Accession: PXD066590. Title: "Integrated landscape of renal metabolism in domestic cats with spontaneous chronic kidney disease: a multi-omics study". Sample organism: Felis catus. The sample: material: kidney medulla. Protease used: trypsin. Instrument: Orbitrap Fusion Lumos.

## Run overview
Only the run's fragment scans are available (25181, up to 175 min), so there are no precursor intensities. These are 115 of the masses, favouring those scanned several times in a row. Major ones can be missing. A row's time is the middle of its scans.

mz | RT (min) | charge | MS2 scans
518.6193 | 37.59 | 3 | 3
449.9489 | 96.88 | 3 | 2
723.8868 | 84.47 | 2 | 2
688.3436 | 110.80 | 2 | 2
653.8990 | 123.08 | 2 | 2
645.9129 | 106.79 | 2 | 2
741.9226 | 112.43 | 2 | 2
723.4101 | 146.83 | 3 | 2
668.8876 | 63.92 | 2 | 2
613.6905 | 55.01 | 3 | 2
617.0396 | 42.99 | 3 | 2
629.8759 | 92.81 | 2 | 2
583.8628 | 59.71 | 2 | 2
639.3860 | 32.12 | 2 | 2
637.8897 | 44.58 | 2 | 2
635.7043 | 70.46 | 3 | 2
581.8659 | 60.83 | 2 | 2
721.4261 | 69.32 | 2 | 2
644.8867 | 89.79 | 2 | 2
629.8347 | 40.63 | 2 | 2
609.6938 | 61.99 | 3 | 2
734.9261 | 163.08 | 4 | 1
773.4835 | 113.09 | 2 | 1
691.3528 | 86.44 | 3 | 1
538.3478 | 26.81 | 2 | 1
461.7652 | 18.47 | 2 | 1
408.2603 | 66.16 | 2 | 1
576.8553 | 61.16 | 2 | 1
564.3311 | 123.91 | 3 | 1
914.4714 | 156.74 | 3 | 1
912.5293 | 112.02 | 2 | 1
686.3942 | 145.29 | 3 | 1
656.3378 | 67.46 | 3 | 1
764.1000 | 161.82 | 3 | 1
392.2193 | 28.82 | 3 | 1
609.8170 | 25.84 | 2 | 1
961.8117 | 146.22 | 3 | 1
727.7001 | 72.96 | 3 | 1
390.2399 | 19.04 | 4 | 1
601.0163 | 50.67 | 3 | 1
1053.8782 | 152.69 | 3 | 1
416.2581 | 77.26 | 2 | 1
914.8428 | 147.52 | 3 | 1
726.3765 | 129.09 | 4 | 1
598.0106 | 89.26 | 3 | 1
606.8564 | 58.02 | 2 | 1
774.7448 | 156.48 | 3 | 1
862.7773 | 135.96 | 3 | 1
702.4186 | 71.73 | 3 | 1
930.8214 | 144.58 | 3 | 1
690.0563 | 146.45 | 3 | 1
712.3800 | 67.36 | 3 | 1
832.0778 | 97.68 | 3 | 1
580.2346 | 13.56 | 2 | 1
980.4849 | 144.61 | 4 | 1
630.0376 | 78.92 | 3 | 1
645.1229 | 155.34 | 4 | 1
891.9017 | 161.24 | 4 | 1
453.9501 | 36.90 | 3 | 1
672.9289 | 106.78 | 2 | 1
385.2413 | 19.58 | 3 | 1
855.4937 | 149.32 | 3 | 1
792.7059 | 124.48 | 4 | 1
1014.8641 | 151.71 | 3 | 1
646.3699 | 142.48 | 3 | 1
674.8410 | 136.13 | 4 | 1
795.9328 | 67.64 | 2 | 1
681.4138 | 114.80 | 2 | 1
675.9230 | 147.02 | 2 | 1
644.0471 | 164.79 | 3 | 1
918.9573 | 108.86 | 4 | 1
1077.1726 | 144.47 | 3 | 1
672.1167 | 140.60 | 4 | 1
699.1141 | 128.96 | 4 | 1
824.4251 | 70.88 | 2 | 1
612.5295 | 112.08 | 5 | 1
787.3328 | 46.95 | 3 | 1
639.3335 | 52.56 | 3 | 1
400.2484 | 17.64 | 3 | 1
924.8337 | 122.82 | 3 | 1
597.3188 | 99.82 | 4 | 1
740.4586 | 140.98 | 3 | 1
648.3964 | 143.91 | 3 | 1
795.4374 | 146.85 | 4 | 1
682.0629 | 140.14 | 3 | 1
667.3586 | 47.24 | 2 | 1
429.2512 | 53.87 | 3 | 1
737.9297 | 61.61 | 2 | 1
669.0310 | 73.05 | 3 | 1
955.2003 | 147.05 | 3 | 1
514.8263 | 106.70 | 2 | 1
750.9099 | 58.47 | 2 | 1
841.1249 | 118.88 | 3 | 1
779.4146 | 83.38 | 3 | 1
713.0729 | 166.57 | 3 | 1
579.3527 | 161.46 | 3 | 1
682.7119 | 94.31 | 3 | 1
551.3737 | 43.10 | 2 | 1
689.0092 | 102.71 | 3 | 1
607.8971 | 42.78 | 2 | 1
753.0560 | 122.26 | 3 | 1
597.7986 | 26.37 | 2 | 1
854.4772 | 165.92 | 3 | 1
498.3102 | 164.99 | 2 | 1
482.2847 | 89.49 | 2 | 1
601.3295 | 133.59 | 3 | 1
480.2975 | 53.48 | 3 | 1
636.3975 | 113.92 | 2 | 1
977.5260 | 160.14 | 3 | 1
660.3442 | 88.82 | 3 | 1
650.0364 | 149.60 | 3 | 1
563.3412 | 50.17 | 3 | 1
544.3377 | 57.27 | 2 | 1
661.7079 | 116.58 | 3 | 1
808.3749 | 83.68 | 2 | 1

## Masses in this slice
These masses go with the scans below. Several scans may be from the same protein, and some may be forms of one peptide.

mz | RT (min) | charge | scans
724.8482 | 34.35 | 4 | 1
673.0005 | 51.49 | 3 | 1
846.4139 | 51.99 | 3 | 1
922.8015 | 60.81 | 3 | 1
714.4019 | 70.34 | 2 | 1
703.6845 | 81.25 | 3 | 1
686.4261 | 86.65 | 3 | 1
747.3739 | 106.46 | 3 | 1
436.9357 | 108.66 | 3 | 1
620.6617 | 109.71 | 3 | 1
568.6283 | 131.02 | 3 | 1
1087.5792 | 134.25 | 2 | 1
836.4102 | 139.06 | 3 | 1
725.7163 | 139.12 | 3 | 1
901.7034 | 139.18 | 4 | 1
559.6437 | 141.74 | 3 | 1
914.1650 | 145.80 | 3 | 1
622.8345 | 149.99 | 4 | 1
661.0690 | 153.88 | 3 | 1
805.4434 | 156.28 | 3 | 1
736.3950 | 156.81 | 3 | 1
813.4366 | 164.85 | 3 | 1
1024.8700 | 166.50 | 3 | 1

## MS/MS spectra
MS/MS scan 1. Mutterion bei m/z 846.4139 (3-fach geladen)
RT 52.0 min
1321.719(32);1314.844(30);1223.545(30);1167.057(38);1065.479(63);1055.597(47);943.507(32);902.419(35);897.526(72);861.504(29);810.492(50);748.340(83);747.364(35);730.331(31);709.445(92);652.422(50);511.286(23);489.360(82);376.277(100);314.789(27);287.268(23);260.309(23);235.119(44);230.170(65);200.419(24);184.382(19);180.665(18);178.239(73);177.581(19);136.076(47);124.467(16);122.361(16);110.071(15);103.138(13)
Ranking:
  HPSTNPNPGYC[+57.0215]GSLSASTGYLK[+229.1629] (99%)
Interpreted peaks:
1321.719(32) ?;1314.844(30) ?;1223.545(30) ?;1167.057(38) ?;1065.479(63) b10;1055.597(47) y8;943.507(32) ?;902.419(35) b9;897.526(72) y6;861.504(29) ?;810.492(50) y5;748.340(83) b7;747.364(35) ?;730.331(31) b7-H2O;709.445(92) y4;652.422(50) y3;511.286(23) ?;489.360(82) y2;376.277(100) y1;314.789(27) ?;287.268(23) ?;260.309(23) ?;235.119(44) b2;230.170(65) tag ion;200.419(24) ?;184.382(19) ?;180.665(18) ?;178.239(73) ?;177.581(19) ?;136.076(47) immonium Y;124.467(16) ?;122.361(16) ?;110.071(15) immonium H;103.138(13) ?

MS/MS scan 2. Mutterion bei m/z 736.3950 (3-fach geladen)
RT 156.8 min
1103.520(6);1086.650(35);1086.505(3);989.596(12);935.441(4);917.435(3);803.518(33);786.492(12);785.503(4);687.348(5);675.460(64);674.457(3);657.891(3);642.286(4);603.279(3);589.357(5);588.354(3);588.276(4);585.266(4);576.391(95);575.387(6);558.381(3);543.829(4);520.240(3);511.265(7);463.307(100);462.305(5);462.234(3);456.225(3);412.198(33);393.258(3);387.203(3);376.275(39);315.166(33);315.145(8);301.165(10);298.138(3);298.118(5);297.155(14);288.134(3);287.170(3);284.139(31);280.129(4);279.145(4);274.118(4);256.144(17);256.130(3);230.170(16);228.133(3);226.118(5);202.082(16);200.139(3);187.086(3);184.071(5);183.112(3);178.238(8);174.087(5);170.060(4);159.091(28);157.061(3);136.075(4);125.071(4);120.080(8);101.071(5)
Ranking:
  NSLFGSVETWPWQVLSK[+229.1629] (99%)
Interpreted peaks:
1103.520(6) b10-H2O;1086.650(35) y7;1086.505(3) ?;989.596(12) y6;935.441(4) b9;917.435(3) b9-H2O;803.518(33) y5;786.492(12) y5-NH3;785.503(4) y5-H2O;687.348(5) b7-H2O;675.460(64) y4;674.457(3) ?;657.891(3) ?;642.286(4) ?;603.279(3) ?;589.357(5) ?;588.354(3) ?;588.276(4) b6-H2O;585.266(4) ?;576.391(95) y3;575.387(6) ?;558.381(3) y3-H2O;543.829(4) y7 2+;520.240(3) ?;511.265(7) int. PWQV;463.307(100) y2;462.305(5) ?;462.234(3) b4;456.225(3) ?;412.198(33) int. PWQ;393.258(3) y5-H2O 2+;387.203(3) ?;376.275(39) y1;315.166(33) b3;315.145(8) int. WQ;301.165(10) ?;298.138(3) b3-NH3;298.118(5) ?;297.155(14) b3-H2O;288.134(3) int. TW;287.170(3) a3;284.139(31) int. WP;280.129(4) ?;279.145(4) ?;274.118(4) ?;256.144(17) int. WP-CO;256.130(3) ?;230.170(16) tag ion;228.133(3) int. QV;226.118(5) ?;202.082(16) b2;200.139(3) int. QV-CO;187.086(3) ?;184.071(5) b2-H2O;183.112(3) ?;178.238(8) ?;174.087(5) a2;170.060(4) ?;159.091(28) immonium W;157.061(3) ?;136.075(4) ?;125.071(4) ?;120.080(8) immonium F;101.071(5) immonium Q

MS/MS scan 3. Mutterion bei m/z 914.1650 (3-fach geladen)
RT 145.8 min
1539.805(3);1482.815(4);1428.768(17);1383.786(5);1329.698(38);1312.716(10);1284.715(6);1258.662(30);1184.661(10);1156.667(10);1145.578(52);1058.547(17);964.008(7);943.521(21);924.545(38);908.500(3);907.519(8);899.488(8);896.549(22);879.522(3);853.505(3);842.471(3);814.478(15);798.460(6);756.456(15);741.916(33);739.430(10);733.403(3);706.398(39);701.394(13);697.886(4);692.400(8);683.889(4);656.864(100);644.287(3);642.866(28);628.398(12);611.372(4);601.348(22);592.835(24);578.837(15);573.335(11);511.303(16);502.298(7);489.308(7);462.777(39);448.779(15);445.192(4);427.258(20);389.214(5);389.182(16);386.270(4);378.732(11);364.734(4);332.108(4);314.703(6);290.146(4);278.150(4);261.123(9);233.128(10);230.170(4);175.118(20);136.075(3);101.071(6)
Ranking:
  [+229.1629]-RLEQPAPYQVALSDELQALVDR (99%)
Interpreted peaks:
1539.805(3) y14-NH3;1482.815(4) b11;1428.768(17) y13;1383.786(5) ?;1329.698(38) y12;1312.716(10) b9;1284.715(6) ?;1258.662(30) y11;1184.661(10) b8;1156.667(10) a8;1145.578(52) y10;1058.547(17) y9;964.008(7) b15 2+;943.521(21) y8;924.545(38) b6;908.500(3) ?;907.519(8) b6-NH3;899.488(8) b14 2+;896.549(22) a6;879.522(3) ?;853.505(3) b5;842.471(3) ?;814.478(15) y7;798.460(6) b12 2+;756.456(15) b4;741.916(33) b11 2+;739.430(10) b4-NH3;733.403(3) b11-NH3 2+;706.398(39) b10 2+;701.394(13) y6;697.886(4) b10-NH3 2+;692.400(8) ?;683.889(4) ?;656.864(100) b9 2+;644.287(3) ?;642.866(28) ?;628.398(12) b3;611.372(4) b3-NH3;601.348(22) ?;592.835(24) b8 2+;578.837(15) ?;573.335(11) y5;511.303(16) b7 2+;502.298(7) y4;489.308(7) ?;462.777(39) b6 2+;448.779(15) ?;445.192(4) int. LSDE;427.258(20) b5 2+;389.214(5) y3;389.182(16) int. PYQ;386.270(4) b1;378.732(11) b4 2+;364.734(4) ?;332.108(4) int. SDE;314.703(6) b3 2+;290.146(4) y2;278.150(4) ?;261.123(9) int. PY;233.128(10) int. PY-CO;230.170(4) tag ion;175.118(20) y1;136.075(3) immonium Y;101.071(6) immonium Q

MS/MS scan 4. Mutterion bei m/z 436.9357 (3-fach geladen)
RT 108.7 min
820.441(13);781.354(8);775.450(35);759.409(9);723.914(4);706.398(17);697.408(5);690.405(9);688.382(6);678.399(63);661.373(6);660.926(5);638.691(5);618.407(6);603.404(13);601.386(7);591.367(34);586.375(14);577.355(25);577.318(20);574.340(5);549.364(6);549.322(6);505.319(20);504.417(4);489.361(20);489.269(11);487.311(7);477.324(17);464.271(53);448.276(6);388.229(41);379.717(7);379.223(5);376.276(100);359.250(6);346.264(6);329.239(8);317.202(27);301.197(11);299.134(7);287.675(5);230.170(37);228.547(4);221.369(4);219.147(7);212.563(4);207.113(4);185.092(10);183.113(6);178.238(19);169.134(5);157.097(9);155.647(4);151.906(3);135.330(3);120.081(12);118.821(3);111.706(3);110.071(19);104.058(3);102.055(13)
Ranking:
  [+229.1629]-SFLENLK[+229.1629] (98%)
Interpreted peaks:
820.441(13) b5;781.354(8) ?;775.450(35) ?;759.409(9) ?;723.914(4) ?;706.398(17) b4;697.408(5) ?;690.405(9) ?;688.382(6) b4-H2O;678.399(63) a4;661.373(6) ?;660.926(5) ?;638.691(5) ?;618.407(6) ?;603.404(13) y3;601.386(7) ?;591.367(34) ?;586.375(14) y3-NH3;577.355(25) b3;577.318(20) ?;574.340(5) ?;549.364(6) a3;549.322(6) ?;505.319(20) ?;504.417(4) ?;489.361(20) y2;489.269(11) ?;487.311(7) ?;477.324(17) ?;464.271(53) b2;448.276(6) ?;388.229(41) ?;379.717(7) ?;379.223(5) ?;376.276(100) y1;359.250(6) y1-NH3;346.264(6) ?;329.239(8) ?;317.202(27) b1;301.197(11) ?;299.134(7) ?;287.675(5) ?;230.170(37) tag ion;228.547(4) ?;221.369(4) ?;219.147(7) ?;212.563(4) ?;207.113(4) ?;185.092(10) ?;183.113(6) ?;178.238(19) ?;169.134(5) ?;157.097(9) ?;155.647(4) ?;151.906(3) ?;135.330(3) ?;120.081(12) immonium F;118.821(3) ?;111.706(3) ?;110.071(19) ?;104.058(3) ?;102.055(13) immonium E

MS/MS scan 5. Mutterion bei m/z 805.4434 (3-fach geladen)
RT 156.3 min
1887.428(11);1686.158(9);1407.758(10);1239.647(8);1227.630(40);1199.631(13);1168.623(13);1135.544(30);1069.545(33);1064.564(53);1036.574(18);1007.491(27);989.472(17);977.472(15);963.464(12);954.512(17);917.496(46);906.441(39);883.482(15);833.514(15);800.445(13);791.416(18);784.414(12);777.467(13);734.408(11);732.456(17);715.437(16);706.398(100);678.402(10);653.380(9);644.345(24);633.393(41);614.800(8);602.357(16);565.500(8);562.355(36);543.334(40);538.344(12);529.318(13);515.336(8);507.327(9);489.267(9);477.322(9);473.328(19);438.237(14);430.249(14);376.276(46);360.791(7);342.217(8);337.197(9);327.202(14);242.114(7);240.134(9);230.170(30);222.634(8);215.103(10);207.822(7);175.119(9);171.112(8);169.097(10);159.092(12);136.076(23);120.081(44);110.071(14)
Ranking:
  [+229.1629]-VC[+57.0215]LISDFYPSGLTVAWK[+229.1629] (99%)
Interpreted peaks:
1887.428(11) ?;1686.158(9) ?;1407.758(10) ?;1239.647(8) ?;1227.630(40) b8;1199.631(13) a8;1168.623(13) ?;1135.544(30) ?;1069.545(33) ?;1064.564(53) b7;1036.574(18) a7;1007.491(27) ?;989.472(17) ?;977.472(15) ?;963.464(12) ?;954.512(17) ?;917.496(46) b6;906.441(39) ?;883.482(15) ?;833.514(15) y5;800.445(13) ?;791.416(18) ?;784.414(12) ?;777.467(13) ?;734.408(11) ?;732.456(17) y4;715.437(16) b4;706.398(100) ?;678.402(10) ?;653.380(9) ?;644.345(24) ?;633.393(41) y3;614.800(8) ?;602.357(16) b3;565.500(8) ?;562.355(36) y2;543.334(40) ?;538.344(12) ?;529.318(13) ?;515.336(8) ?;507.327(9) ?;489.267(9) b2;477.322(9) ?;473.328(19) ?;438.237(14) ?;430.249(14) ?;376.276(46) y1;360.791(7) ?;342.217(8) ?;337.197(9) ?;327.202(14) ?;242.114(7) int. PSG;240.134(9) ?;230.170(30) tag ion;222.634(8) ?;215.103(10) ?;207.822(7) ?;175.119(9) ?;171.112(8) ?;169.097(10) ?;159.092(12) immonium W;136.076(23) immonium Y;120.081(44) immonium F;110.071(14) ?

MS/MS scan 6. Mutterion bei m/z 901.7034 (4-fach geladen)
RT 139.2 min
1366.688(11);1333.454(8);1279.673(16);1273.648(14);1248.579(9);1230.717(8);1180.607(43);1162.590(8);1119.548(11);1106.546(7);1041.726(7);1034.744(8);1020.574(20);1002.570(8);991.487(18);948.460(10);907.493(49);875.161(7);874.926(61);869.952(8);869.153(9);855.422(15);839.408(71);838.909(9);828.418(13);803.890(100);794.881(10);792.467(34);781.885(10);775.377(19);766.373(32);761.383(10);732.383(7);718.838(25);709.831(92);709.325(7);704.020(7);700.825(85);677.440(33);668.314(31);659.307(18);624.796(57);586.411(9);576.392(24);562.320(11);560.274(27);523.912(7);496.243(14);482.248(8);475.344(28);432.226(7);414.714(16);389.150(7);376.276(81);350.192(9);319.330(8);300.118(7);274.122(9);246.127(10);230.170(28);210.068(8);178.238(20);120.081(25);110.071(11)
Ranking:
  [+229.1629]-GQFHEYQESTIGAAFLTQSVC[+57.0215]LDDTTVK[+229.1629] (99%)
Interpreted peaks:
1366.688(11) ?;1333.454(8) ?;1279.673(16) y9;1273.648(14) ?;1248.579(9) b8;1230.717(8) ?;1180.607(43) y8;1162.590(8) y8-H2O;1119.548(11) b7;1106.546(7) y27 3+;1041.726(7) ?;1034.744(8) ?;1020.574(20) y7;1002.570(8) y7-H2O;991.487(18) b6;948.460(10) b15 2+;907.493(49) y6;875.161(7) ?;874.926(61) b14 2+;869.952(8) ?;869.153(9) ?;855.422(15) ?;839.408(71) b13 2+;838.909(9) ?;828.418(13) b5;803.890(100) b12 2+;794.881(10) b12-H2O 2+;792.467(34) y5;781.885(10) ?;775.377(19) b11 2+;766.373(32) b11-H2O 2+;761.383(10) y25 4+;732.383(7) ?;718.838(25) b10 2+;709.831(92) b10-H2O 2+;709.325(7) ?;704.020(7) ?;700.825(85) ?;677.440(33) y4;668.314(31) b9 2+;659.307(18) b9-H2O 2+;624.796(57) b8 2+;586.411(9) ?;576.392(24) y3;562.320(11) b3;560.274(27) b7 2+;523.912(7) ?;496.243(14) b6 2+;482.248(8) ?;475.344(28) y2;432.226(7) ?;414.714(16) b5 2+;389.150(7) int. C[+57.0215]LD;376.276(81) y1;350.192(9) b4 2+;319.330(8) ?;300.118(7) ?;274.122(9) int. C[+57.0215]L;246.127(10) int. C[+57.0215]L-CO;230.170(28) tag ion;210.068(8) ?;178.238(20) ?;120.081(25) immonium F;110.071(11) immonium H

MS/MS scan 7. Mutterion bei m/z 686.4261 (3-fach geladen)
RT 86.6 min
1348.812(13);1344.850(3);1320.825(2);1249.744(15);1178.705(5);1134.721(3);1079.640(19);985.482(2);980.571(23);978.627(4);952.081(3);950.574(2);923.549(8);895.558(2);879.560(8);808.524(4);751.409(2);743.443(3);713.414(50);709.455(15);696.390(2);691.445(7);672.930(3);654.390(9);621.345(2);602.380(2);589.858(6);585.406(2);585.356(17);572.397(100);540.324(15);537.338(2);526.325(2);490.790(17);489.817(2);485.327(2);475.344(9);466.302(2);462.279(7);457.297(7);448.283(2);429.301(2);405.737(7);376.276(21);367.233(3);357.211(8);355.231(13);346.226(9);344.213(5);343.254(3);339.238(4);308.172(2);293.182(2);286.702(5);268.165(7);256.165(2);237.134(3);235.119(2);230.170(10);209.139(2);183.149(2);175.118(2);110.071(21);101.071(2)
Ranking:
  [+229.1629]-NIQQPLGVVAVHPVK[+229.1629] (99%)
Interpreted peaks:
1348.812(13) b11;1344.850(3) y11;1320.825(2) a11;1249.744(15) b10;1178.705(5) b9;1134.721(3) y9;1079.640(19) b8;985.482(2) ?;980.571(23) b7;978.627(4) y7;952.081(3) ?;950.574(2) ?;923.549(8) b6;895.558(2) a6;879.560(8) y6;808.524(4) y5;751.409(2) ?;743.443(3) b12 2+;713.414(50) b4;709.455(15) y4;696.390(2) b4-NH3;691.445(7) y4-H2O;672.930(3) y11 2+;654.390(9) ?;621.345(2) ?;602.380(2) ?;589.858(6) ?;585.406(2) ?;585.356(17) b3;572.397(100) y3;540.324(15) ?;537.338(2) int. PLGVVA;526.325(2) ?;490.790(17) ?;489.817(2) y7 2+;485.327(2) ?;475.344(9) y2;466.302(2) int. PLGVV;462.279(7) ?;457.297(7) b2;448.283(2) ?;429.301(2) a2;405.737(7) ?;376.276(21) y1;367.233(3) int. PLGV;357.211(8) ?;355.231(13) y4 2+;346.226(9) ?;344.213(5) b1;343.254(3) ?;339.238(4) ?;308.172(2) int. AVH;293.182(2) ?;286.702(5) y3 2+;268.165(7) int. PLG;256.165(2) int. GVV;237.134(3) int. VH;235.119(2) int. HP;230.170(10) tag ion;209.139(2) int. VH-CO;183.149(2) ?;175.118(2) ?;110.071(21) immonium H;101.071(2) immonium Q

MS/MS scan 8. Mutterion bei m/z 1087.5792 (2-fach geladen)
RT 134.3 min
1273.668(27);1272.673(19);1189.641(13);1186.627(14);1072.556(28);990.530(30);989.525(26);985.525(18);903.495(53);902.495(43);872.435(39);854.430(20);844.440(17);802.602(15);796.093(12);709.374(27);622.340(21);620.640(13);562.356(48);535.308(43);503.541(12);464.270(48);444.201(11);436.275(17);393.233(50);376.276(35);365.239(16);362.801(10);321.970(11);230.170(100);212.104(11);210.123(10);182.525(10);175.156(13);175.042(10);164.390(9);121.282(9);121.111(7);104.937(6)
Ranking:
  [+229.1629]-YAASSYLSLSPNEWK[+229.1629] (99%)
Interpreted peaks:
1273.668(27) b10 isotope;1272.673(19) b10;1189.641(13) y8;1186.627(14) ?;1072.556(28) b8;990.530(30) y6 isotope;989.525(26) y6;985.525(18) b7;903.495(53) ?;902.495(43) y5;872.435(39) b6;854.430(20) b6-H2O;844.440(17) a6;802.602(15) ?;796.093(12) ?;709.374(27) b5;622.340(21) b4;620.640(13) ?;562.356(48) y2;535.308(43) b3;503.541(12) ?;464.270(48) b2;444.201(11) ?;436.275(17) a2;393.233(50) b1;376.276(35) y1;365.239(16) a1;362.801(10) ?;321.970(11) ?;230.170(100) tag ion;212.104(11) int. PN;210.123(10) ?;182.525(10) ?;175.156(13) ?;175.042(10) ?;164.390(9) ?;121.282(9) ?;121.111(7) ?;104.937(6) ?

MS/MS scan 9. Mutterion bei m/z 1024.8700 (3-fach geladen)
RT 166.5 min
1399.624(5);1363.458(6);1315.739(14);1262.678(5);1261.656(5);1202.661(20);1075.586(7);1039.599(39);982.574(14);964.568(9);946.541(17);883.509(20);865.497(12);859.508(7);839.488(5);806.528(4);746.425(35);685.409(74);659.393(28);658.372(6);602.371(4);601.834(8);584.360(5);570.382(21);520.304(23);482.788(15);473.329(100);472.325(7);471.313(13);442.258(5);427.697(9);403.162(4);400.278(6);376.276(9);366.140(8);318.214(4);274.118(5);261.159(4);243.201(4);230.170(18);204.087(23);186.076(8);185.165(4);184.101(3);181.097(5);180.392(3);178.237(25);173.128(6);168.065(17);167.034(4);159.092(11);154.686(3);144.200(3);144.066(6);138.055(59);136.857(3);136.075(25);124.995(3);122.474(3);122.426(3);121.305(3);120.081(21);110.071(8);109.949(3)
Ranking:
  [+229.1629]-GIAVDPTVGYLFFSDWESLSGEPK[+229.1629] (99%)
Interpreted peaks:
1399.624(5) ?;1363.458(6) ?;1315.739(14) b11;1262.678(5) ?;1261.656(5) y9;1202.661(20) b10;1075.586(7) y8;1039.599(39) b9;982.574(14) b8;964.568(9) b8-H2O;946.541(17) y7;883.509(20) b7;865.497(12) b7-H2O;859.508(7) y6;839.488(5) ?;806.528(4) ?;746.425(35) y5;685.409(74) b5;659.393(28) y4;658.372(6) ?;602.371(4) y3;601.834(8) ?;584.360(5) y3-H2O;570.382(21) b4;520.304(23) ?;482.788(15) ?;473.329(100) y2;472.325(7) ?;471.313(13) b3;442.258(5) ?;427.697(9) ?;403.162(4) int. WES;400.278(6) b2;376.276(9) y1;366.140(8) ?;318.214(4) ?;274.118(5) ?;261.159(4) int. LF;243.201(4) ?;230.170(18) tag ion;204.087(23) ?;186.076(8) ?;185.165(4) ?;184.101(3) ?;181.097(5) ?;180.392(3) ?;178.237(25) ?;173.128(6) ?;168.065(17) ?;167.034(4) ?;159.092(11) immonium W;154.686(3) ?;144.200(3) ?;144.066(6) ?;138.055(59) ?;136.857(3) ?;136.075(25) immonium Y;124.995(3) ?;122.474(3) ?;122.426(3) ?;121.305(3) ?;120.081(21) immonium F;110.071(8) ?;109.949(3) ?

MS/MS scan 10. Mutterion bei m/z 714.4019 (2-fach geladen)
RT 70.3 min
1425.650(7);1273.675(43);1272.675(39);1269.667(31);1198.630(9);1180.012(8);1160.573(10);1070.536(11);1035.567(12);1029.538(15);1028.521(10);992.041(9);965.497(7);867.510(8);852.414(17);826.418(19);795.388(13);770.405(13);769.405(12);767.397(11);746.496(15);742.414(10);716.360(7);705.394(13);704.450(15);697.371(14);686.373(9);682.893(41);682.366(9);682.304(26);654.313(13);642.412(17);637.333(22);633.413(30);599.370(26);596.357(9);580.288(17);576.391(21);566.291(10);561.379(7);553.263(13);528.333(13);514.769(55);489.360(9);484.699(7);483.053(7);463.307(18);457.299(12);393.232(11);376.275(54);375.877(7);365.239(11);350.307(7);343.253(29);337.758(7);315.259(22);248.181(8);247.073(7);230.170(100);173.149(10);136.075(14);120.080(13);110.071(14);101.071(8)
Ranking:
  [+229.1629]-YC[+57.0215]EIGLSK[+229.1629] (99%)
Interpreted peaks:
1425.650(7) ?;1273.675(43) ?;1272.675(39) ?;1269.667(31) ?;1198.630(9) ?;1180.012(8) ?;1160.573(10) ?;1070.536(11) ?;1035.567(12) y7;1029.538(15) ?;1028.521(10) ?;992.041(9) ?;965.497(7) b6;867.510(8) ?;852.414(17) b5;826.418(19) ?;795.388(13) b4;770.405(13) ?;769.405(12) ?;767.397(11) a4;746.496(15) y5;742.414(10) ?;716.360(7) ?;705.394(13) precursor-H2O 2+;704.450(15) ?;697.371(14) ?;686.373(9) ?;682.893(41) ?;682.366(9) ?;682.304(26) b3;654.313(13) a3;642.412(17) ?;637.333(22) ?;633.413(30) y4;599.370(26) ?;596.357(9) ?;580.288(17) ?;576.391(21) y3;566.291(10) ?;561.379(7) ?;553.263(13) b2;528.333(13) ?;514.769(55) ?;489.360(9) ?;484.699(7) ?;483.053(7) ?;463.307(18) y2;457.299(12) ?;393.232(11) b1;376.275(54) y1;375.877(7) ?;365.239(11) a1;350.307(7) ?;343.253(29) ?;337.758(7) ?;315.259(22) ?;248.181(8) ?;247.073(7) ?;230.170(100) tag ion;173.149(10) ?;136.075(14) immonium Y;120.080(13) ?;110.071(14) ?;101.071(8) ?

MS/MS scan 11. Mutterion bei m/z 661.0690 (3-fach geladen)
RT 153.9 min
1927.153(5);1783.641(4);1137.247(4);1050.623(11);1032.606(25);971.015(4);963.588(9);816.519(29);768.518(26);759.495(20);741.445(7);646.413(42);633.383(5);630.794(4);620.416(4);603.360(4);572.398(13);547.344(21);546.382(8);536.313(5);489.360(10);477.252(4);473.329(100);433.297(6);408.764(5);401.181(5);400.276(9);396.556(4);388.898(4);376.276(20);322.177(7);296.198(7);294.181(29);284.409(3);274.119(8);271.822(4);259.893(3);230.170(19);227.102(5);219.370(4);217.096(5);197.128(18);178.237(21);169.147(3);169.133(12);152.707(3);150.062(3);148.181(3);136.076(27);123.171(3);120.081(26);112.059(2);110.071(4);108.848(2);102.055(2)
Ranking:
  [+229.1629]-GIFVIGFSYPVVPK[+229.1629] (99%)
Interpreted peaks:
1927.153(5) ?;1783.641(4) ?;1137.247(4) ?;1050.623(11) b8;1032.606(25) b8-H2O;971.015(4) ?;963.588(9) b7;816.519(29) b6;768.518(26) y5;759.495(20) b5;741.445(7) ?;646.413(42) b4;633.383(5) ?;630.794(4) ?;620.416(4) ?;603.360(4) ?;572.398(13) y3;547.344(21) b3;546.382(8) ?;536.313(5) ?;489.360(10) ?;477.252(4) ?;473.329(100) y2;433.297(6) ?;408.764(5) ?;401.181(5) ?;400.276(9) b2;396.556(4) ?;388.898(4) ?;376.276(20) y1;322.177(7) ?;296.198(7) int. PVV;294.181(29) ?;284.409(3) ?;274.119(8) ?;271.822(4) ?;259.893(3) ?;230.170(19) tag ion;227.102(5) ?;219.370(4) ?;217.096(5) ?;197.128(18) int. PV;178.237(21) ?;169.147(3) ?;169.133(12) int. PV-CO;152.707(3) ?;150.062(3) ?;148.181(3) ?;136.076(27) immonium Y;123.171(3) ?;120.081(26) immonium F;112.059(2) ?;110.071(4) ?;108.848(2) ?;102.055(2) ?

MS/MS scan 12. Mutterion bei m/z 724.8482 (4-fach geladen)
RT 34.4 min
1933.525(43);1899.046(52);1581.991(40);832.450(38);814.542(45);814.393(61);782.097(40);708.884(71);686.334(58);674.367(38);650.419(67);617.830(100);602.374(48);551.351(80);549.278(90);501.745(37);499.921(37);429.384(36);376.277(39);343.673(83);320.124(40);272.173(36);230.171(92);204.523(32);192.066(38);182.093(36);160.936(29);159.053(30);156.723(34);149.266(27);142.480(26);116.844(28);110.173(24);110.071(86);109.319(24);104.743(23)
Ranking:
  [+229.1629]-AIHVHQFGDLSQGC[+57.0215]DSTGAHYNPR (90%)
Interpreted peaks:
1933.525(43) ?;1899.046(52) ?;1581.991(40) ?;832.450(38) ?;814.542(45) ?;814.393(61) y7;782.097(40) ?;708.884(71) b11-H2O 2+;686.334(58) y5;674.367(38) b10 2+;650.419(67) b4;617.830(100) b9 2+;602.374(48) ?;551.351(80) b3;549.278(90) y4;501.745(37) y9 2+;499.921(37) ?;429.384(36) ?;376.277(39) ?;343.673(83) y5 2+;320.124(40) int. FGD;272.173(36) y2;230.171(92) tag ion;204.523(32) ?;192.066(38) ?;182.093(36) ?;160.936(29) ?;159.053(30) ?;156.723(34) ?;149.266(27) ?;142.480(26) ?;116.844(28) ?;110.173(24) ?;110.071(86) immonium H;109.319(24) ?;104.743(23) ?

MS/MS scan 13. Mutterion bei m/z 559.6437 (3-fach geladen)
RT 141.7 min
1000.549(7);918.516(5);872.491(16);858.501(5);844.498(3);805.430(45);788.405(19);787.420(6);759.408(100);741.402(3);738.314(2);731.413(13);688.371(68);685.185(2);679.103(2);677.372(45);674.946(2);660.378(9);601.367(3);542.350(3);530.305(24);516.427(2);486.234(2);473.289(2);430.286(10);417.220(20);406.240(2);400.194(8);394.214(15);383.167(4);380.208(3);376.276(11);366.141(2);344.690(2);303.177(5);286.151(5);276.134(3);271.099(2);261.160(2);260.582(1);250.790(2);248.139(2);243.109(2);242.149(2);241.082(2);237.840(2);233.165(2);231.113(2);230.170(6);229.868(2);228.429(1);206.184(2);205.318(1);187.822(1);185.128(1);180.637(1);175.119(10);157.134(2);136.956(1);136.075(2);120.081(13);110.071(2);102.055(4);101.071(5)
Ranking:
  [+229.1629]-SLEEAIQFINQR (99%)
Interpreted peaks:
1000.549(7) b7;918.516(5) y7;872.491(16) b6;858.501(5) ?;844.498(3) a6;805.430(45) y6;788.405(19) y6-NH3;787.420(6) ?;759.408(100) b5;741.402(3) b5-H2O;738.314(2) ?;731.413(13) a5;688.371(68) b4;685.185(2) ?;679.103(2) ?;677.372(45) y5;674.946(2) ?;660.378(9) a4;601.367(3) ?;542.350(3) ?;530.305(24) y4;516.427(2) ?;486.234(2) ?;473.289(2) ?;430.286(10) b2;417.220(20) y3;406.240(2) ?;400.194(8) y3-NH3;394.214(15) ?;383.167(4) ?;380.208(3) ?;376.276(11) ?;366.141(2) ?;344.690(2) ?;303.177(5) y2;286.151(5) y2-NH3;276.134(3) int. QF;271.099(2) ?;261.160(2) int. FI;260.582(1) ?;250.790(2) ?;248.139(2) int. QF-CO;243.109(2) int. NQ;242.149(2) int. IQ;241.082(2) ?;237.840(2) ?;233.165(2) int. FI-CO;231.113(2) ?;230.170(6) tag ion;229.868(2) ?;228.429(1) ?;206.184(2) ?;205.318(1) ?;187.822(1) ?;185.128(1) int. AI;180.637(1) ?;175.119(10) y1;157.134(2) int. AI-CO;136.956(1) ?;136.075(2) ?;120.081(13) immonium F;110.071(2) ?;102.055(4) immonium E;101.071(5) immonium Q

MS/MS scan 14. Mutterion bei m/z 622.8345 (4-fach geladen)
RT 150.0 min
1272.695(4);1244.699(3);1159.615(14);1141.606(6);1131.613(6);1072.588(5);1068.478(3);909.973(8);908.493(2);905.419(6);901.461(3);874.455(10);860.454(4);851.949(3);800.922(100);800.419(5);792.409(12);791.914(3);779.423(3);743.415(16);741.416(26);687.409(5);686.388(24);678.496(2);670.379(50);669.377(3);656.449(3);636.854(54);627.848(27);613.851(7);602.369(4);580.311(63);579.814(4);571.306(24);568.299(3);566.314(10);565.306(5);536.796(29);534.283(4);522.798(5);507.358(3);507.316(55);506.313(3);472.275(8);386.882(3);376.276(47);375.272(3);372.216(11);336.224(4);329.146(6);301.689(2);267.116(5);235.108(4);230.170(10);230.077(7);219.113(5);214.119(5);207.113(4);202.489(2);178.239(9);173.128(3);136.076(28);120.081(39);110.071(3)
Ranking:
  [+229.1629]-RLEDLSESIVNDFAYMK[+229.1629] (99%)
Interpreted peaks:
1272.695(4) b9;1244.699(3) a9;1159.615(14) b8;1141.606(6) b8-H2O;1131.613(6) a8;1072.588(5) b7;1068.478(3) ?;909.973(8) b14 2+;908.493(2) ?;905.419(6) ?;901.461(3) b14-NH3 2+;874.455(10) b13 2+;860.454(4) ?;851.949(3) ?;800.922(100) b12 2+;800.419(5) ?;792.409(12) b12-NH3 2+;791.914(3) b12-H2O 2+;779.423(3) ?;743.415(16) ?;741.416(26) y4;687.409(5) ?;686.388(24) b10 2+;678.496(2) ?;670.379(50) y3;669.377(3) ?;656.449(3) ?;636.854(54) b9 2+;627.848(27) b9-H2O 2+;613.851(7) ?;602.369(4) ?;580.311(63) b8 2+;579.814(4) ?;571.306(24) b8-H2O 2+;568.299(3) ?;566.314(10) ?;565.306(5) ?;536.796(29) b7 2+;534.283(4) ?;522.798(5) ?;507.358(3) ?;507.316(55) y2;506.313(3) ?;472.275(8) b6 2+;386.882(3) ?;376.276(47) y1;375.272(3) ?;372.216(11) b4 2+;336.224(4) ?;329.146(6) int. VND;301.689(2) ?;267.116(5) ?;235.108(4) int. AY;230.170(10) tag ion;230.077(7) int. ND;219.113(5) int. FA;214.119(5) int. VN;207.113(4) int. AY-CO;202.489(2) ?;178.239(9) ?;173.128(3) ?;136.076(28) immonium Y;120.081(39) immonium F;110.071(3) ?

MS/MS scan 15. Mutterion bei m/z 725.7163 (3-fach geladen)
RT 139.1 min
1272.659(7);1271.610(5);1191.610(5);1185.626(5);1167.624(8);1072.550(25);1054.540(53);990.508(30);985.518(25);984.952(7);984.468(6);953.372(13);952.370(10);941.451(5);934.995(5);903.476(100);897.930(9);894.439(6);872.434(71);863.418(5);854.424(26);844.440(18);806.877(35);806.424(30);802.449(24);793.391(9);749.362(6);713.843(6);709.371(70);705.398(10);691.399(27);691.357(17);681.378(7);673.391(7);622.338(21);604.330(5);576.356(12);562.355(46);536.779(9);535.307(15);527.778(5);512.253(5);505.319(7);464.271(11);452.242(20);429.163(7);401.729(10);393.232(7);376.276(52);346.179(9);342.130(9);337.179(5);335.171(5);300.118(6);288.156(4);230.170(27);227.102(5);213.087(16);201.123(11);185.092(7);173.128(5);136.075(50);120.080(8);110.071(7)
Relative to scan 8, the neutral mass is about 0.98 Da heavier. Recurring here: that scan's b4, b5, b6, b7, b8, b10, y1 and y2. Shifted by that mass: scan 8's y5 to 903.476, y6 to 990.508.
Ranking:
  [+229.1629]-YAASSYLSLSPN[+0.9840]EWK[+229.1629] (99%)
Interpreted peaks:
1272.659(7) b10;1271.610(5) ?;1191.610(5) ?;1185.626(5) b9;1167.624(8) b9-H2O;1072.550(25) b8;1054.540(53) b8-H2O;990.508(30) y6;985.518(25) b7;984.952(7) ?;984.468(6) ?;953.372(13) ?;952.370(10) ?;941.451(5) ?;934.995(5) ?;903.476(100) y5;897.930(9) ?;894.439(6) ?;872.434(71) b6;863.418(5) ?;854.424(26) b6-H2O;844.440(18) a6;806.877(35) ?;806.424(30) y4;802.449(24) ?;793.391(9) ?;749.362(6) ?;713.843(6) ?;709.371(70) b5;705.398(10) ?;691.399(27) y3;691.357(17) b5-H2O;681.378(7) a5;673.391(7) y3-H2O;622.338(21) b4;604.330(5) b4-H2O;576.356(12) ?;562.355(46) y2;536.779(9) ?;535.307(15) b3;527.778(5) ?;512.253(5) ?;505.319(7) ?;464.271(11) b2;452.242(20) y5 2+;429.163(7) int. SPN[+0.9840]E;401.729(10) ?;393.232(7) b1;376.276(52) y1;346.179(9) ?;342.130(9) int. PN[+0.9840]E;337.179(5) ?;335.171(5) ?;300.118(6) int. SPN[+0.9840];288.156(4) int. SLS;230.170(27) tag ion;227.102(5) ?;213.087(16) int. PN[+0.9840];201.123(11) int. LS;185.092(7) int. SP;173.128(5) int. LS-CO;136.075(50) immonium Y;120.080(8) ?;110.071(7) ?

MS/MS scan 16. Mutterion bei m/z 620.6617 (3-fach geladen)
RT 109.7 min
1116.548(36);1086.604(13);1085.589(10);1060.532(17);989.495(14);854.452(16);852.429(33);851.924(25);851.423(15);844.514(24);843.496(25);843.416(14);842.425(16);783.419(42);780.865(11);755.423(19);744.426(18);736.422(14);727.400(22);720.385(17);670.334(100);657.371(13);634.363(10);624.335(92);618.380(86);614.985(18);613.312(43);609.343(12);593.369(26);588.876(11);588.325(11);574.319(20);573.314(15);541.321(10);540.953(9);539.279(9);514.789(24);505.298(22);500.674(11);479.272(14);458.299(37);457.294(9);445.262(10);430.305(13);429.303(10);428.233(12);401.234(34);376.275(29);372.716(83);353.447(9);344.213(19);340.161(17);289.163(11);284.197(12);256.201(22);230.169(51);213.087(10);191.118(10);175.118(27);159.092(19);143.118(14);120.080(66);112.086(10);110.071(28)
Ranking:
  [+229.1629]-GNPDGIAFDWINRR (99%)
Interpreted peaks:
1116.548(36) b9;1086.604(13) ?;1085.589(10) ?;1060.532(17) y8-NH3;989.495(14) y7-NH3;854.452(16) b7;852.429(33) ?;851.924(25) ?;851.423(15) ?;844.514(24) ?;843.496(25) ?;843.416(14) ?;842.425(16) y6-NH3;783.419(42) b6;780.865(11) ?;755.423(19) a6;744.426(18) y5;736.422(14) ?;727.400(22) y5-NH3;720.385(17) ?;670.334(100) b5;657.371(13) ?;634.363(10) ?;624.335(92) y10 2+;618.380(86) ?;614.985(18) precursor-NH3 3+;613.312(43) b4;609.343(12) ?;593.369(26) ?;588.876(11) ?;588.325(11) ?;574.319(20) ?;573.314(15) ?;541.321(10) y4-NH3;540.953(9) ?;539.279(9) y8 2+;514.789(24) ?;505.298(22) ?;500.674(11) ?;479.272(14) ?;458.299(37) ?;457.294(9) ?;445.262(10) y3;430.305(13) ?;429.303(10) ?;428.233(12) y3-NH3;401.234(34) b2;376.275(29) ?;372.716(83) y5 2+;353.447(9) ?;344.213(19) ?;340.161(17) ?;289.163(11) ?;284.197(12) ?;256.201(22) ?;230.169(51) tag ion;213.087(10) int. PD;191.118(10) ?;175.118(27) y1;159.092(19) immonium W;143.118(14) ?;120.080(66) immonium F;112.086(10) immonium R-NH3;110.071(28) ?

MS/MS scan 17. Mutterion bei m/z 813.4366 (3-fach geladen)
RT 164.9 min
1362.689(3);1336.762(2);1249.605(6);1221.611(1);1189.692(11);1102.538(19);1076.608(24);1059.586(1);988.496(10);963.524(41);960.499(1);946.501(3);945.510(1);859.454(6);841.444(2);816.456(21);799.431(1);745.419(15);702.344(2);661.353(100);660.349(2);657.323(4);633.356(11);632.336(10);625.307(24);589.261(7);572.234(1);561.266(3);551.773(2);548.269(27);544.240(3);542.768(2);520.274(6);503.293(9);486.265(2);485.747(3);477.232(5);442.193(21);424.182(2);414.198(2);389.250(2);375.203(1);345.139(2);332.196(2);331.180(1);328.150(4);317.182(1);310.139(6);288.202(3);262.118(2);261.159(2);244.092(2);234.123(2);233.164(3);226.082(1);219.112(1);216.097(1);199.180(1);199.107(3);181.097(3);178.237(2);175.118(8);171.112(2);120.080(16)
Ranking:
  [+229.1629]-SC[+57.0215]AIPTENFLIFALENTLR (99%)
Interpreted peaks:
1362.689(3) b10;1336.762(2) y11;1249.605(6) b9;1221.611(1) a9;1189.692(11) y10;1102.538(19) b8;1076.608(24) y9;1059.586(1) y9-NH3;988.496(10) b7;963.524(41) y8;960.499(1) a7;946.501(3) y8-NH3;945.510(1) y8-H2O;859.454(6) b6;841.444(2) b6-H2O;816.456(21) y7;799.431(1) y7-NH3;745.419(15) y6;702.344(2) int. PTENFL;661.353(100) b4;660.349(2) ?;657.323(4) ?;633.356(11) a4;632.336(10) y5;625.307(24) ?;589.261(7) int. PTENF;572.234(1) ?;561.266(3) ?;551.773(2) ?;548.269(27) b3;544.240(3) ?;542.768(2) ?;520.274(6) a3;503.293(9) y4;486.265(2) y4-NH3;485.747(3) ?;477.232(5) b2;442.193(21) int. PTEN;424.182(2) ?;414.198(2) ?;389.250(2) y3;375.203(1) int. NFL;345.139(2) int. TEN;332.196(2) int. IFA;331.180(1) ?;328.150(4) int. PTE;317.182(1) ?;310.139(6) int. PTE-H2O;288.202(3) y2;262.118(2) int. NF;261.159(2) int. FL;244.092(2) int. EN;234.123(2) int. NF-CO;233.164(3) int. FL-CO;226.082(1) int. EN-H2O;219.112(1) int. FA;216.097(1) int. NT;199.180(1) ?;199.107(3) int. PT;181.097(3) int. PT-H2O;178.237(2) ?;175.118(8) y1;171.112(2) int. PT-CO;120.080(16) immonium F

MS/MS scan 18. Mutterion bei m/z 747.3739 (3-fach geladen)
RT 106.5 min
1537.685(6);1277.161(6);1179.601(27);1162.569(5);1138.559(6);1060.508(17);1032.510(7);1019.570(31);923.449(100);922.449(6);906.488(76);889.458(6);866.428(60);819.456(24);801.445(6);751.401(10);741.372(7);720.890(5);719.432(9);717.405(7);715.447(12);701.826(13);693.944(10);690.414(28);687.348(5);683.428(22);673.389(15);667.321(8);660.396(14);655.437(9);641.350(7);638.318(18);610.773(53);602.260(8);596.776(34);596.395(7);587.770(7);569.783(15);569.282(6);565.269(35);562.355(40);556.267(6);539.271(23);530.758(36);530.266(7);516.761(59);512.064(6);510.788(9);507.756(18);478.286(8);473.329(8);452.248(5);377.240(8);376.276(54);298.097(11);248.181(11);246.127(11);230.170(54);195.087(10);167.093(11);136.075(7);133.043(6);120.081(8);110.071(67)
Ranking:
  [+229.1629]-FTC[+57.0215]LN[+0.9840]GHC[+57.0215]ISEQWK[+229.1629] picked at isotope +1 (90%)
Interpreted peaks:
1537.685(6) ?;1277.161(6) ?;1179.601(27) y7;1162.569(5) y7-NH3;1138.559(6) ?;1060.508(17) b7;1032.510(7) a7;1019.570(31) y6;923.449(100) b6;922.449(6) ?;906.488(76) y5;889.458(6) y5-NH3;866.428(60) b5;819.456(24) y4;801.445(6) y4-H2O;751.401(10) b4;741.372(7) ?;720.890(5) ?;719.432(9) ?;717.405(7) ?;715.447(12) ?;701.826(13) b10-H2O 2+;693.944(10) ?;690.414(28) y3;687.348(5) y9 2+;683.428(22) ?;673.389(15) y3-NH3;667.321(8) b9 2+;660.396(14) ?;655.437(9) ?;641.350(7) ?;638.318(18) b3;610.773(53) b8 2+;602.260(8) b8-NH3 2+;596.776(34) ?;596.395(7) ?;587.770(7) ?;569.783(15) ?;569.282(6) ?;565.269(35) ?;562.355(40) y2;556.267(6) ?;539.271(23) ?;530.758(36) b7 2+;530.266(7) ?;516.761(59) ?;512.064(6) ?;510.788(9) ?;507.756(18) ?;478.286(8) b2;473.329(8) ?;452.248(5) ?;377.240(8) b1;376.276(54) y1;298.097(11) int. HC[+57.0215];248.181(11) ?;246.127(11) ?;230.170(54) tag ion;195.087(10) int. GH;167.093(11) int. GH-CO;136.075(7) ?;133.043(6) immonium C(cam);120.081(8) immonium F;110.071(67) immonium H

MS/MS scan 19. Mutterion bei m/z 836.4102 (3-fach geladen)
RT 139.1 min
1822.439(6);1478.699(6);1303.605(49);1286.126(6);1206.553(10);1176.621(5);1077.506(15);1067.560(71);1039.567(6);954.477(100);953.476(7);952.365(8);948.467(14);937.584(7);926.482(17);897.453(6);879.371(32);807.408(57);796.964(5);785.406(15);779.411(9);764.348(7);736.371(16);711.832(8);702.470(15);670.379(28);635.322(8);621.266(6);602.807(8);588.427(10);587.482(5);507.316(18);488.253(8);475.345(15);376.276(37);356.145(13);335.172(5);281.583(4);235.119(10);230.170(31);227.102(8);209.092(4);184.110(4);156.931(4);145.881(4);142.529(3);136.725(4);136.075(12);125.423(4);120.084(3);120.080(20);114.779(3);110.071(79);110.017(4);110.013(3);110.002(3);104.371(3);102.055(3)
Ranking:
  [+229.1629]-EEFTAFLHPEEYDYMK[+229.1629] (99%)
Interpreted peaks:
1822.439(6) ?;1478.699(6) ?;1303.605(49) y8;1286.126(6) ?;1206.553(10) y7;1176.621(5) ?;1077.506(15) y6;1067.560(71) b7;1039.567(6) a7;954.477(100) b6;953.476(7) ?;952.365(8) ?;948.467(14) y5;937.584(7) ?;926.482(17) a6;897.453(6) ?;879.371(32) ?;807.408(57) b5;796.964(5) ?;785.406(15) y4;779.411(9) a5;764.348(7) ?;736.371(16) b4;711.832(8) y9-H2O 2+;702.470(15) ?;670.379(28) y3;635.322(8) b3;621.266(6) ?;602.807(8) b8 2+;588.427(10) ?;587.482(5) ?;507.316(18) y2;488.253(8) b2;475.345(15) ?;376.276(37) y1;356.145(13) int. PEE;335.172(5) ?;281.583(4) ?;235.119(10) int. HP;230.170(31) tag ion;227.102(8) int. PE;209.092(4) int. PE-H2O;184.110(4) ?;156.931(4) ?;145.881(4) ?;142.529(3) ?;136.725(4) ?;136.075(12) immonium Y;125.423(4) ?;120.084(3) ?;120.080(20) immonium F;114.779(3) ?;110.071(79) immonium H;110.017(4) ?;110.013(3) ?;110.002(3) ?;104.371(3) ?;102.055(3) immonium E

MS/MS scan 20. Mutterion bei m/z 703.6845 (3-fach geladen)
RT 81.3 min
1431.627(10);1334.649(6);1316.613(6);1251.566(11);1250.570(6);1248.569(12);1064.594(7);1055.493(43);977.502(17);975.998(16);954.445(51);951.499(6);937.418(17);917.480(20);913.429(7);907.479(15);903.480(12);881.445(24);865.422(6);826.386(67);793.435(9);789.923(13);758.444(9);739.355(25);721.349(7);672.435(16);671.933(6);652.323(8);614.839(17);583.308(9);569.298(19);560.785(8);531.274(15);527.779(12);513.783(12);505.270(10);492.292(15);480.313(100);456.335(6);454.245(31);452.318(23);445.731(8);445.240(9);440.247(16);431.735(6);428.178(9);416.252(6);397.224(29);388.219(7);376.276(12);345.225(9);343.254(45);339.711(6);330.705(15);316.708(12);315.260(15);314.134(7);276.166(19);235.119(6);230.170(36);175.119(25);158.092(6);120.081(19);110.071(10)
Ranking:
  [+229.1629]-LHPTDNFTQSSC[+57.0215]FGLR (99%)
Interpreted peaks:
1431.627(10) y12;1334.649(6) ?;1316.613(6) y11;1251.566(11) ?;1250.570(6) ?;1248.569(12) ?;1064.594(7) ?;1055.493(43) y9;977.502(17) ?;975.998(16) ?;954.445(51) y8;951.499(6) ?;937.418(17) y8-NH3;917.480(20) ?;913.429(7) ?;907.479(15) b6;903.480(12) ?;881.445(24) ?;865.422(6) ?;826.386(67) y7;793.435(9) b5;789.923(13) ?;758.444(9) ?;739.355(25) y6;721.349(7) y6-H2O;672.435(16) ?;671.933(6) ?;652.323(8) y5;614.839(17) ?;583.308(9) ?;569.298(19) b8-H2O 2+;560.785(8) ?;531.274(15) ?;527.779(12) b7 2+;513.783(12) ?;505.270(10) ?;492.292(15) y4;480.313(100) b2;456.335(6) ?;454.245(31) b6 2+;452.318(23) a2;445.731(8) b6-NH3 2+;445.240(9) b6-H2O 2+;440.247(16) ?;431.735(6) ?;428.178(9) int. PTDN;416.252(6) ?;397.224(29) b5 2+;388.219(7) b5-H2O 2+;376.276(12) ?;345.225(9) y3;343.254(45) b1;339.711(6) b4 2+;330.705(15) b4-H2O 2+;316.708(12) ?;315.260(15) a1;314.134(7) int. PTD;276.166(19) ?;235.119(6) int. HP;230.170(36) tag ion;175.119(25) y1;158.092(6) y1-NH3;120.081(19) immonium F;110.071(10) immonium H

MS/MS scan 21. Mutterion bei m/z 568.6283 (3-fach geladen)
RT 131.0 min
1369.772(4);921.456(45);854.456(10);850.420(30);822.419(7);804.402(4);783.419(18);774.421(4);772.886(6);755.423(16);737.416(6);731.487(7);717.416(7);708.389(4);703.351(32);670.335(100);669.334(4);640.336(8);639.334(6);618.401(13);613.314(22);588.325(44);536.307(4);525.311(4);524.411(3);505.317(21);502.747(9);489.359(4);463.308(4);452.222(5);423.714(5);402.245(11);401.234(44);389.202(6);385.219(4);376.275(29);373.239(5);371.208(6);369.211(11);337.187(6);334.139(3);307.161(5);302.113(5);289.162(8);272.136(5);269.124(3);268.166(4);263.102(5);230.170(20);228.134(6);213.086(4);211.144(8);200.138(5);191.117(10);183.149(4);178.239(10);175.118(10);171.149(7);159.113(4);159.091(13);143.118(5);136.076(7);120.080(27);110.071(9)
Relative to scan 16, this peptide measures about 156.10 Da lighter. Shared peaks include scan 16's b2, b4, b5, b6, b7 and y1. Shifted by that mass: that scan's y3 to 289.162 (y2 here), y5 to 588.325 (y4 here).
Ranking:
  [+229.1629]-GNPDGIAFDWINR (99%)
Interpreted peaks:
1369.772(4) ?;921.456(45) y7;854.456(10) b7;850.420(30) y6;822.419(7) ?;804.402(4) ?;783.419(18) b6;774.421(4) ?;772.886(6) ?;755.423(16) a6;737.416(6) ?;731.487(7) ?;717.416(7) ?;708.389(4) ?;703.351(32) y5;670.335(100) b5;669.334(4) ?;640.336(8) ?;639.334(6) ?;618.401(13) ?;613.314(22) b4;588.325(44) y4;536.307(4) ?;525.311(4) ?;524.411(3) ?;505.317(21) ?;502.747(9) ?;489.359(4) ?;463.308(4) ?;452.222(5) y7-H2O 2+;423.714(5) ?;402.245(11) y3;401.234(44) b2;389.202(6) ?;385.219(4) y3-NH3;376.275(29) ?;373.239(5) a2;371.208(6) ?;369.211(11) ?;337.187(6) ?;334.139(3) int. AFD;307.161(5) ?;302.113(5) int. DW;289.162(8) y2;272.136(5) y2-NH3;269.124(3) ?;268.166(4) ?;263.102(5) int. FD;230.170(20) tag ion;228.134(6) int. IN;213.086(4) int. PD;211.144(8) ?;200.138(5) int. IN-CO;191.117(10) ?;183.149(4) ?;178.239(10) ?;175.118(10) y1;171.149(7) ?;159.113(4) ?;159.091(13) immonium W;143.118(5) ?;136.076(7) ?;120.080(27) immonium F;110.071(9) ?

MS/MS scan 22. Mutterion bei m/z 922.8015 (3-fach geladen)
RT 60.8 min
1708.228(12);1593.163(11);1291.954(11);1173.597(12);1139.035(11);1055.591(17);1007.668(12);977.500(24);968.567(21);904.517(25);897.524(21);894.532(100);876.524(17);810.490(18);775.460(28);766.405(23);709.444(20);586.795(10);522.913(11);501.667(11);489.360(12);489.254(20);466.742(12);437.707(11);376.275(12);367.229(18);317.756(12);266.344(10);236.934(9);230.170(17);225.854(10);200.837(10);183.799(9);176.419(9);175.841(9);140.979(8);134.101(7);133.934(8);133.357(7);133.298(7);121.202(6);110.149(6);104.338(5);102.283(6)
Relative to scan 1, this peptide measures about 229.16 Da heavier. Shared peaks include that scan's y1, y2, y4, y5, y6 and y8. Moved by the same mass: that scan's b7 to 977.500.
Ranking:
  [+229.1629]-HPSTNPNPGYC[+57.0215]GSLSASTGYLK[+229.1629] (90%)
Interpreted peaks:
1708.228(12) ?;1593.163(11) ?;1291.954(11) ?;1173.597(12) ?;1139.035(11) ?;1055.591(17) y8;1007.668(12) ?;977.500(24) b7;968.567(21) y7;904.517(25) ?;897.524(21) y6;894.532(100) ?;876.524(17) ?;810.490(18) y5;775.460(28) ?;766.405(23) b5;709.444(20) y4;586.795(10) ?;522.913(11) ?;501.667(11) ?;489.360(12) y2;489.254(20) b7 2+;466.742(12) ?;437.707(11) ?;376.275(12) y1;367.229(18) b1;317.756(12) ?;266.344(10) ?;236.934(9) ?;230.170(17) tag ion;225.854(10) ?;200.837(10) ?;183.799(9) ?;176.419(9) ?;175.841(9) ?;140.979(8) ?;134.101(7) ?;133.934(8) ?;133.357(7) ?;133.298(7) ?;121.202(6) ?;110.149(6) ?;104.338(5) ?;102.283(6) ?

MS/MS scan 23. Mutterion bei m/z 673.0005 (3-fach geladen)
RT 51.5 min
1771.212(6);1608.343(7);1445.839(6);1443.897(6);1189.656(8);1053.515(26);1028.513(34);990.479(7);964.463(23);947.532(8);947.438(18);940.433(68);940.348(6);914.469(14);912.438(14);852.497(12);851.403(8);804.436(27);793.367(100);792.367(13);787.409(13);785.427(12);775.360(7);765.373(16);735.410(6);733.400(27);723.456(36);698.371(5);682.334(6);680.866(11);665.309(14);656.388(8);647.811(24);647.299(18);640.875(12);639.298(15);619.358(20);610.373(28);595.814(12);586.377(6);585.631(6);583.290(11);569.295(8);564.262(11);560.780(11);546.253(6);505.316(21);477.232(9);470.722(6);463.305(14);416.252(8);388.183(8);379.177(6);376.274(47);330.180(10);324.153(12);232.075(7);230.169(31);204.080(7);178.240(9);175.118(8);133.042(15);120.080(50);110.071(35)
Ranking:
  [+229.1629]-C[+57.0215]SSTQFLC[+57.0215]ANNEK[+229.1629] (99%)
Interpreted peaks:
1771.212(6) ?;1608.343(7) ?;1445.839(6) ?;1443.897(6) ?;1189.656(8) ?;1053.515(26) b7;1028.513(34) ?;990.479(7) ?;964.463(23) y6;947.532(8) ?;947.438(18) y6-NH3;940.433(68) b6;940.348(6) ?;914.469(14) ?;912.438(14) a6;852.497(12) ?;851.403(8) ?;804.436(27) y5;793.367(100) b5;792.367(13) ?;787.409(13) y5-NH3;785.427(12) ?;775.360(7) b5-H2O;765.373(16) a5;735.410(6) ?;733.400(27) y4;723.456(36) ?;698.371(5) ?;682.334(6) ?;680.866(11) ?;665.309(14) b4;656.388(8) ?;647.811(24) ?;647.299(18) b4-H2O;640.875(12) ?;639.298(15) ?;619.358(20) y3;610.373(28) ?;595.814(12) ?;586.377(6) ?;585.631(6) ?;583.290(11) ?;569.295(8) ?;564.262(11) b3;560.780(11) ?;546.253(6) b3-H2O;505.316(21) y2;477.232(9) b2;470.722(6) ?;463.305(14) ?;416.252(8) ?;388.183(8) ?;379.177(6) ?;376.274(47) y1;330.180(10) ?;324.153(12) ?;232.075(7) int. C[+57.0215]A;230.169(31) tag ion;204.080(7) int. C[+57.0215]A-CO;178.240(9) ?;175.118(8) ?;133.042(15) immonium C(cam);120.080(50) immonium F;110.071(35) ?

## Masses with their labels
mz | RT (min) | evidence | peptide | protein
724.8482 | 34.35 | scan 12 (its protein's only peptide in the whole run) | [+229.1629]-AIHVHQFGDLSQGC[+57.0215]DSTGAHYNPR | SOD3 (rests on one peptide)
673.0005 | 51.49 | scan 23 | [+229.1629]-C[+57.0215]SSTQFLC[+57.0215]ANNEK[+229.1629] | LRP2
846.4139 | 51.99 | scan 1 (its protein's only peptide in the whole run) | HPSTNPNPGYC[+57.0215]GSLSASTGYLK[+229.1629] | C-type lectin domain-containing protein (A0ABI7VYN0) (rests on one peptide)
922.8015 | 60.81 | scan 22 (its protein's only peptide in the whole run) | [+229.1629]-HPSTNPNPGYC[+57.0215]GSLSASTGYLK[+229.1629] | C-type lectin domain-containing protein (A0ABI7VYN0) (rests on one peptide)
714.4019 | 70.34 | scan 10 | [+229.1629]-YC[+57.0215]EIGLSK[+229.1629] | LRP2
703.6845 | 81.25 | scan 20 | [+229.1629]-LHPTDNFTQSSC[+57.0215]FGLR | PBLD
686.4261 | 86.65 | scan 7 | [+229.1629]-NIQQPLGVVAVHPVK[+229.1629] | LRP2
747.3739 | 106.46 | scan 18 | [+229.1629]-FTC[+57.0215]LN[+0.9840]GHC[+57.0215]ISEQWK[+229.1629] picked at isotope +1 | LRP2
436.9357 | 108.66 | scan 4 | [+229.1629]-SFLENLK[+229.1629] | PBLD
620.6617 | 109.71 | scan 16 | [+229.1629]-GNPDGIAFDWINRR | LRP2
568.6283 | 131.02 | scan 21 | [+229.1629]-GNPDGIAFDWINR | LRP2
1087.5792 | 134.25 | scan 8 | [+229.1629]-YAASSYLSLSPNEWK[+229.1629] | Ig-like domain-containing protein (A0ABI7XR57)
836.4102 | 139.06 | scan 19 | [+229.1629]-EEFTAFLHPEEYDYMK[+229.1629] | CALU
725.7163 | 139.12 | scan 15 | [+229.1629]-YAASSYLSLSPN[+0.9840]EWK[+229.1629] | Ig-like domain-containing protein (A0ABI7XR57)
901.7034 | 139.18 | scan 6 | [+229.1629]-GQFHEYQESTIGAAFLTQSVC[+57.0215]LDDTTVK[+229.1629] | a variant or close relative of RAB5A
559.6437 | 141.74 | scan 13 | [+229.1629]-SLEEAIQFINQR | ALDH3A1
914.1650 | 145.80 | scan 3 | [+229.1629]-RLEQPAPYQVALSDELQALVDR | NAPRT
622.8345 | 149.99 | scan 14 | [+229.1629]-RLEDLSESIVNDFAYMK[+229.1629] | TMED10
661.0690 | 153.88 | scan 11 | [+229.1629]-GIFVIGFSYPVVPK[+229.1629] | GCAT
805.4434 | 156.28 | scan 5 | [+229.1629]-VC[+57.0215]LISDFYPSGLTVAWK[+229.1629] | Ig-like domain-containing protein (A0ABI7XR57)
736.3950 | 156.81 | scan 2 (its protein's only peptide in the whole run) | NSLFGSVETWPWQVLSK[+229.1629] | HEBP1 (rests on one peptide)
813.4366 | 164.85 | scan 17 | [+229.1629]-SC[+57.0215]AIPTENFLIFALENTLR | LRP2
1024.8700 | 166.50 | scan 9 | [+229.1629]-GIAVDPTVGYLFFSDWESLSGEPK[+229.1629] | LRP2

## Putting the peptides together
- Scans 4 and 20: 2 peptides of Phenazine biosynthesis like protein domain containing (PBLD, A0ABI7ZBV2). These scans cover residues 53-68 and 172-178 of its 288 residues.
- Scans 5, 8 and 15: 2 peptides of Ig-like domain-containing protein (A0ABI7XR57). These scans cover residues 27-43 and 66-80 of its 106 residues.
- Scans 7, 9, 10, 16, 17, 18, 21 and 23: 8 peptides of EGF-like domain-containing protein (LRP2, A0ABI8A380). These scans cover residues 512-535, 1685-1699, 2382-2400, 2467-2480, 2705-2718, 3512-3524 and 4407-4414 of its 4651 residues.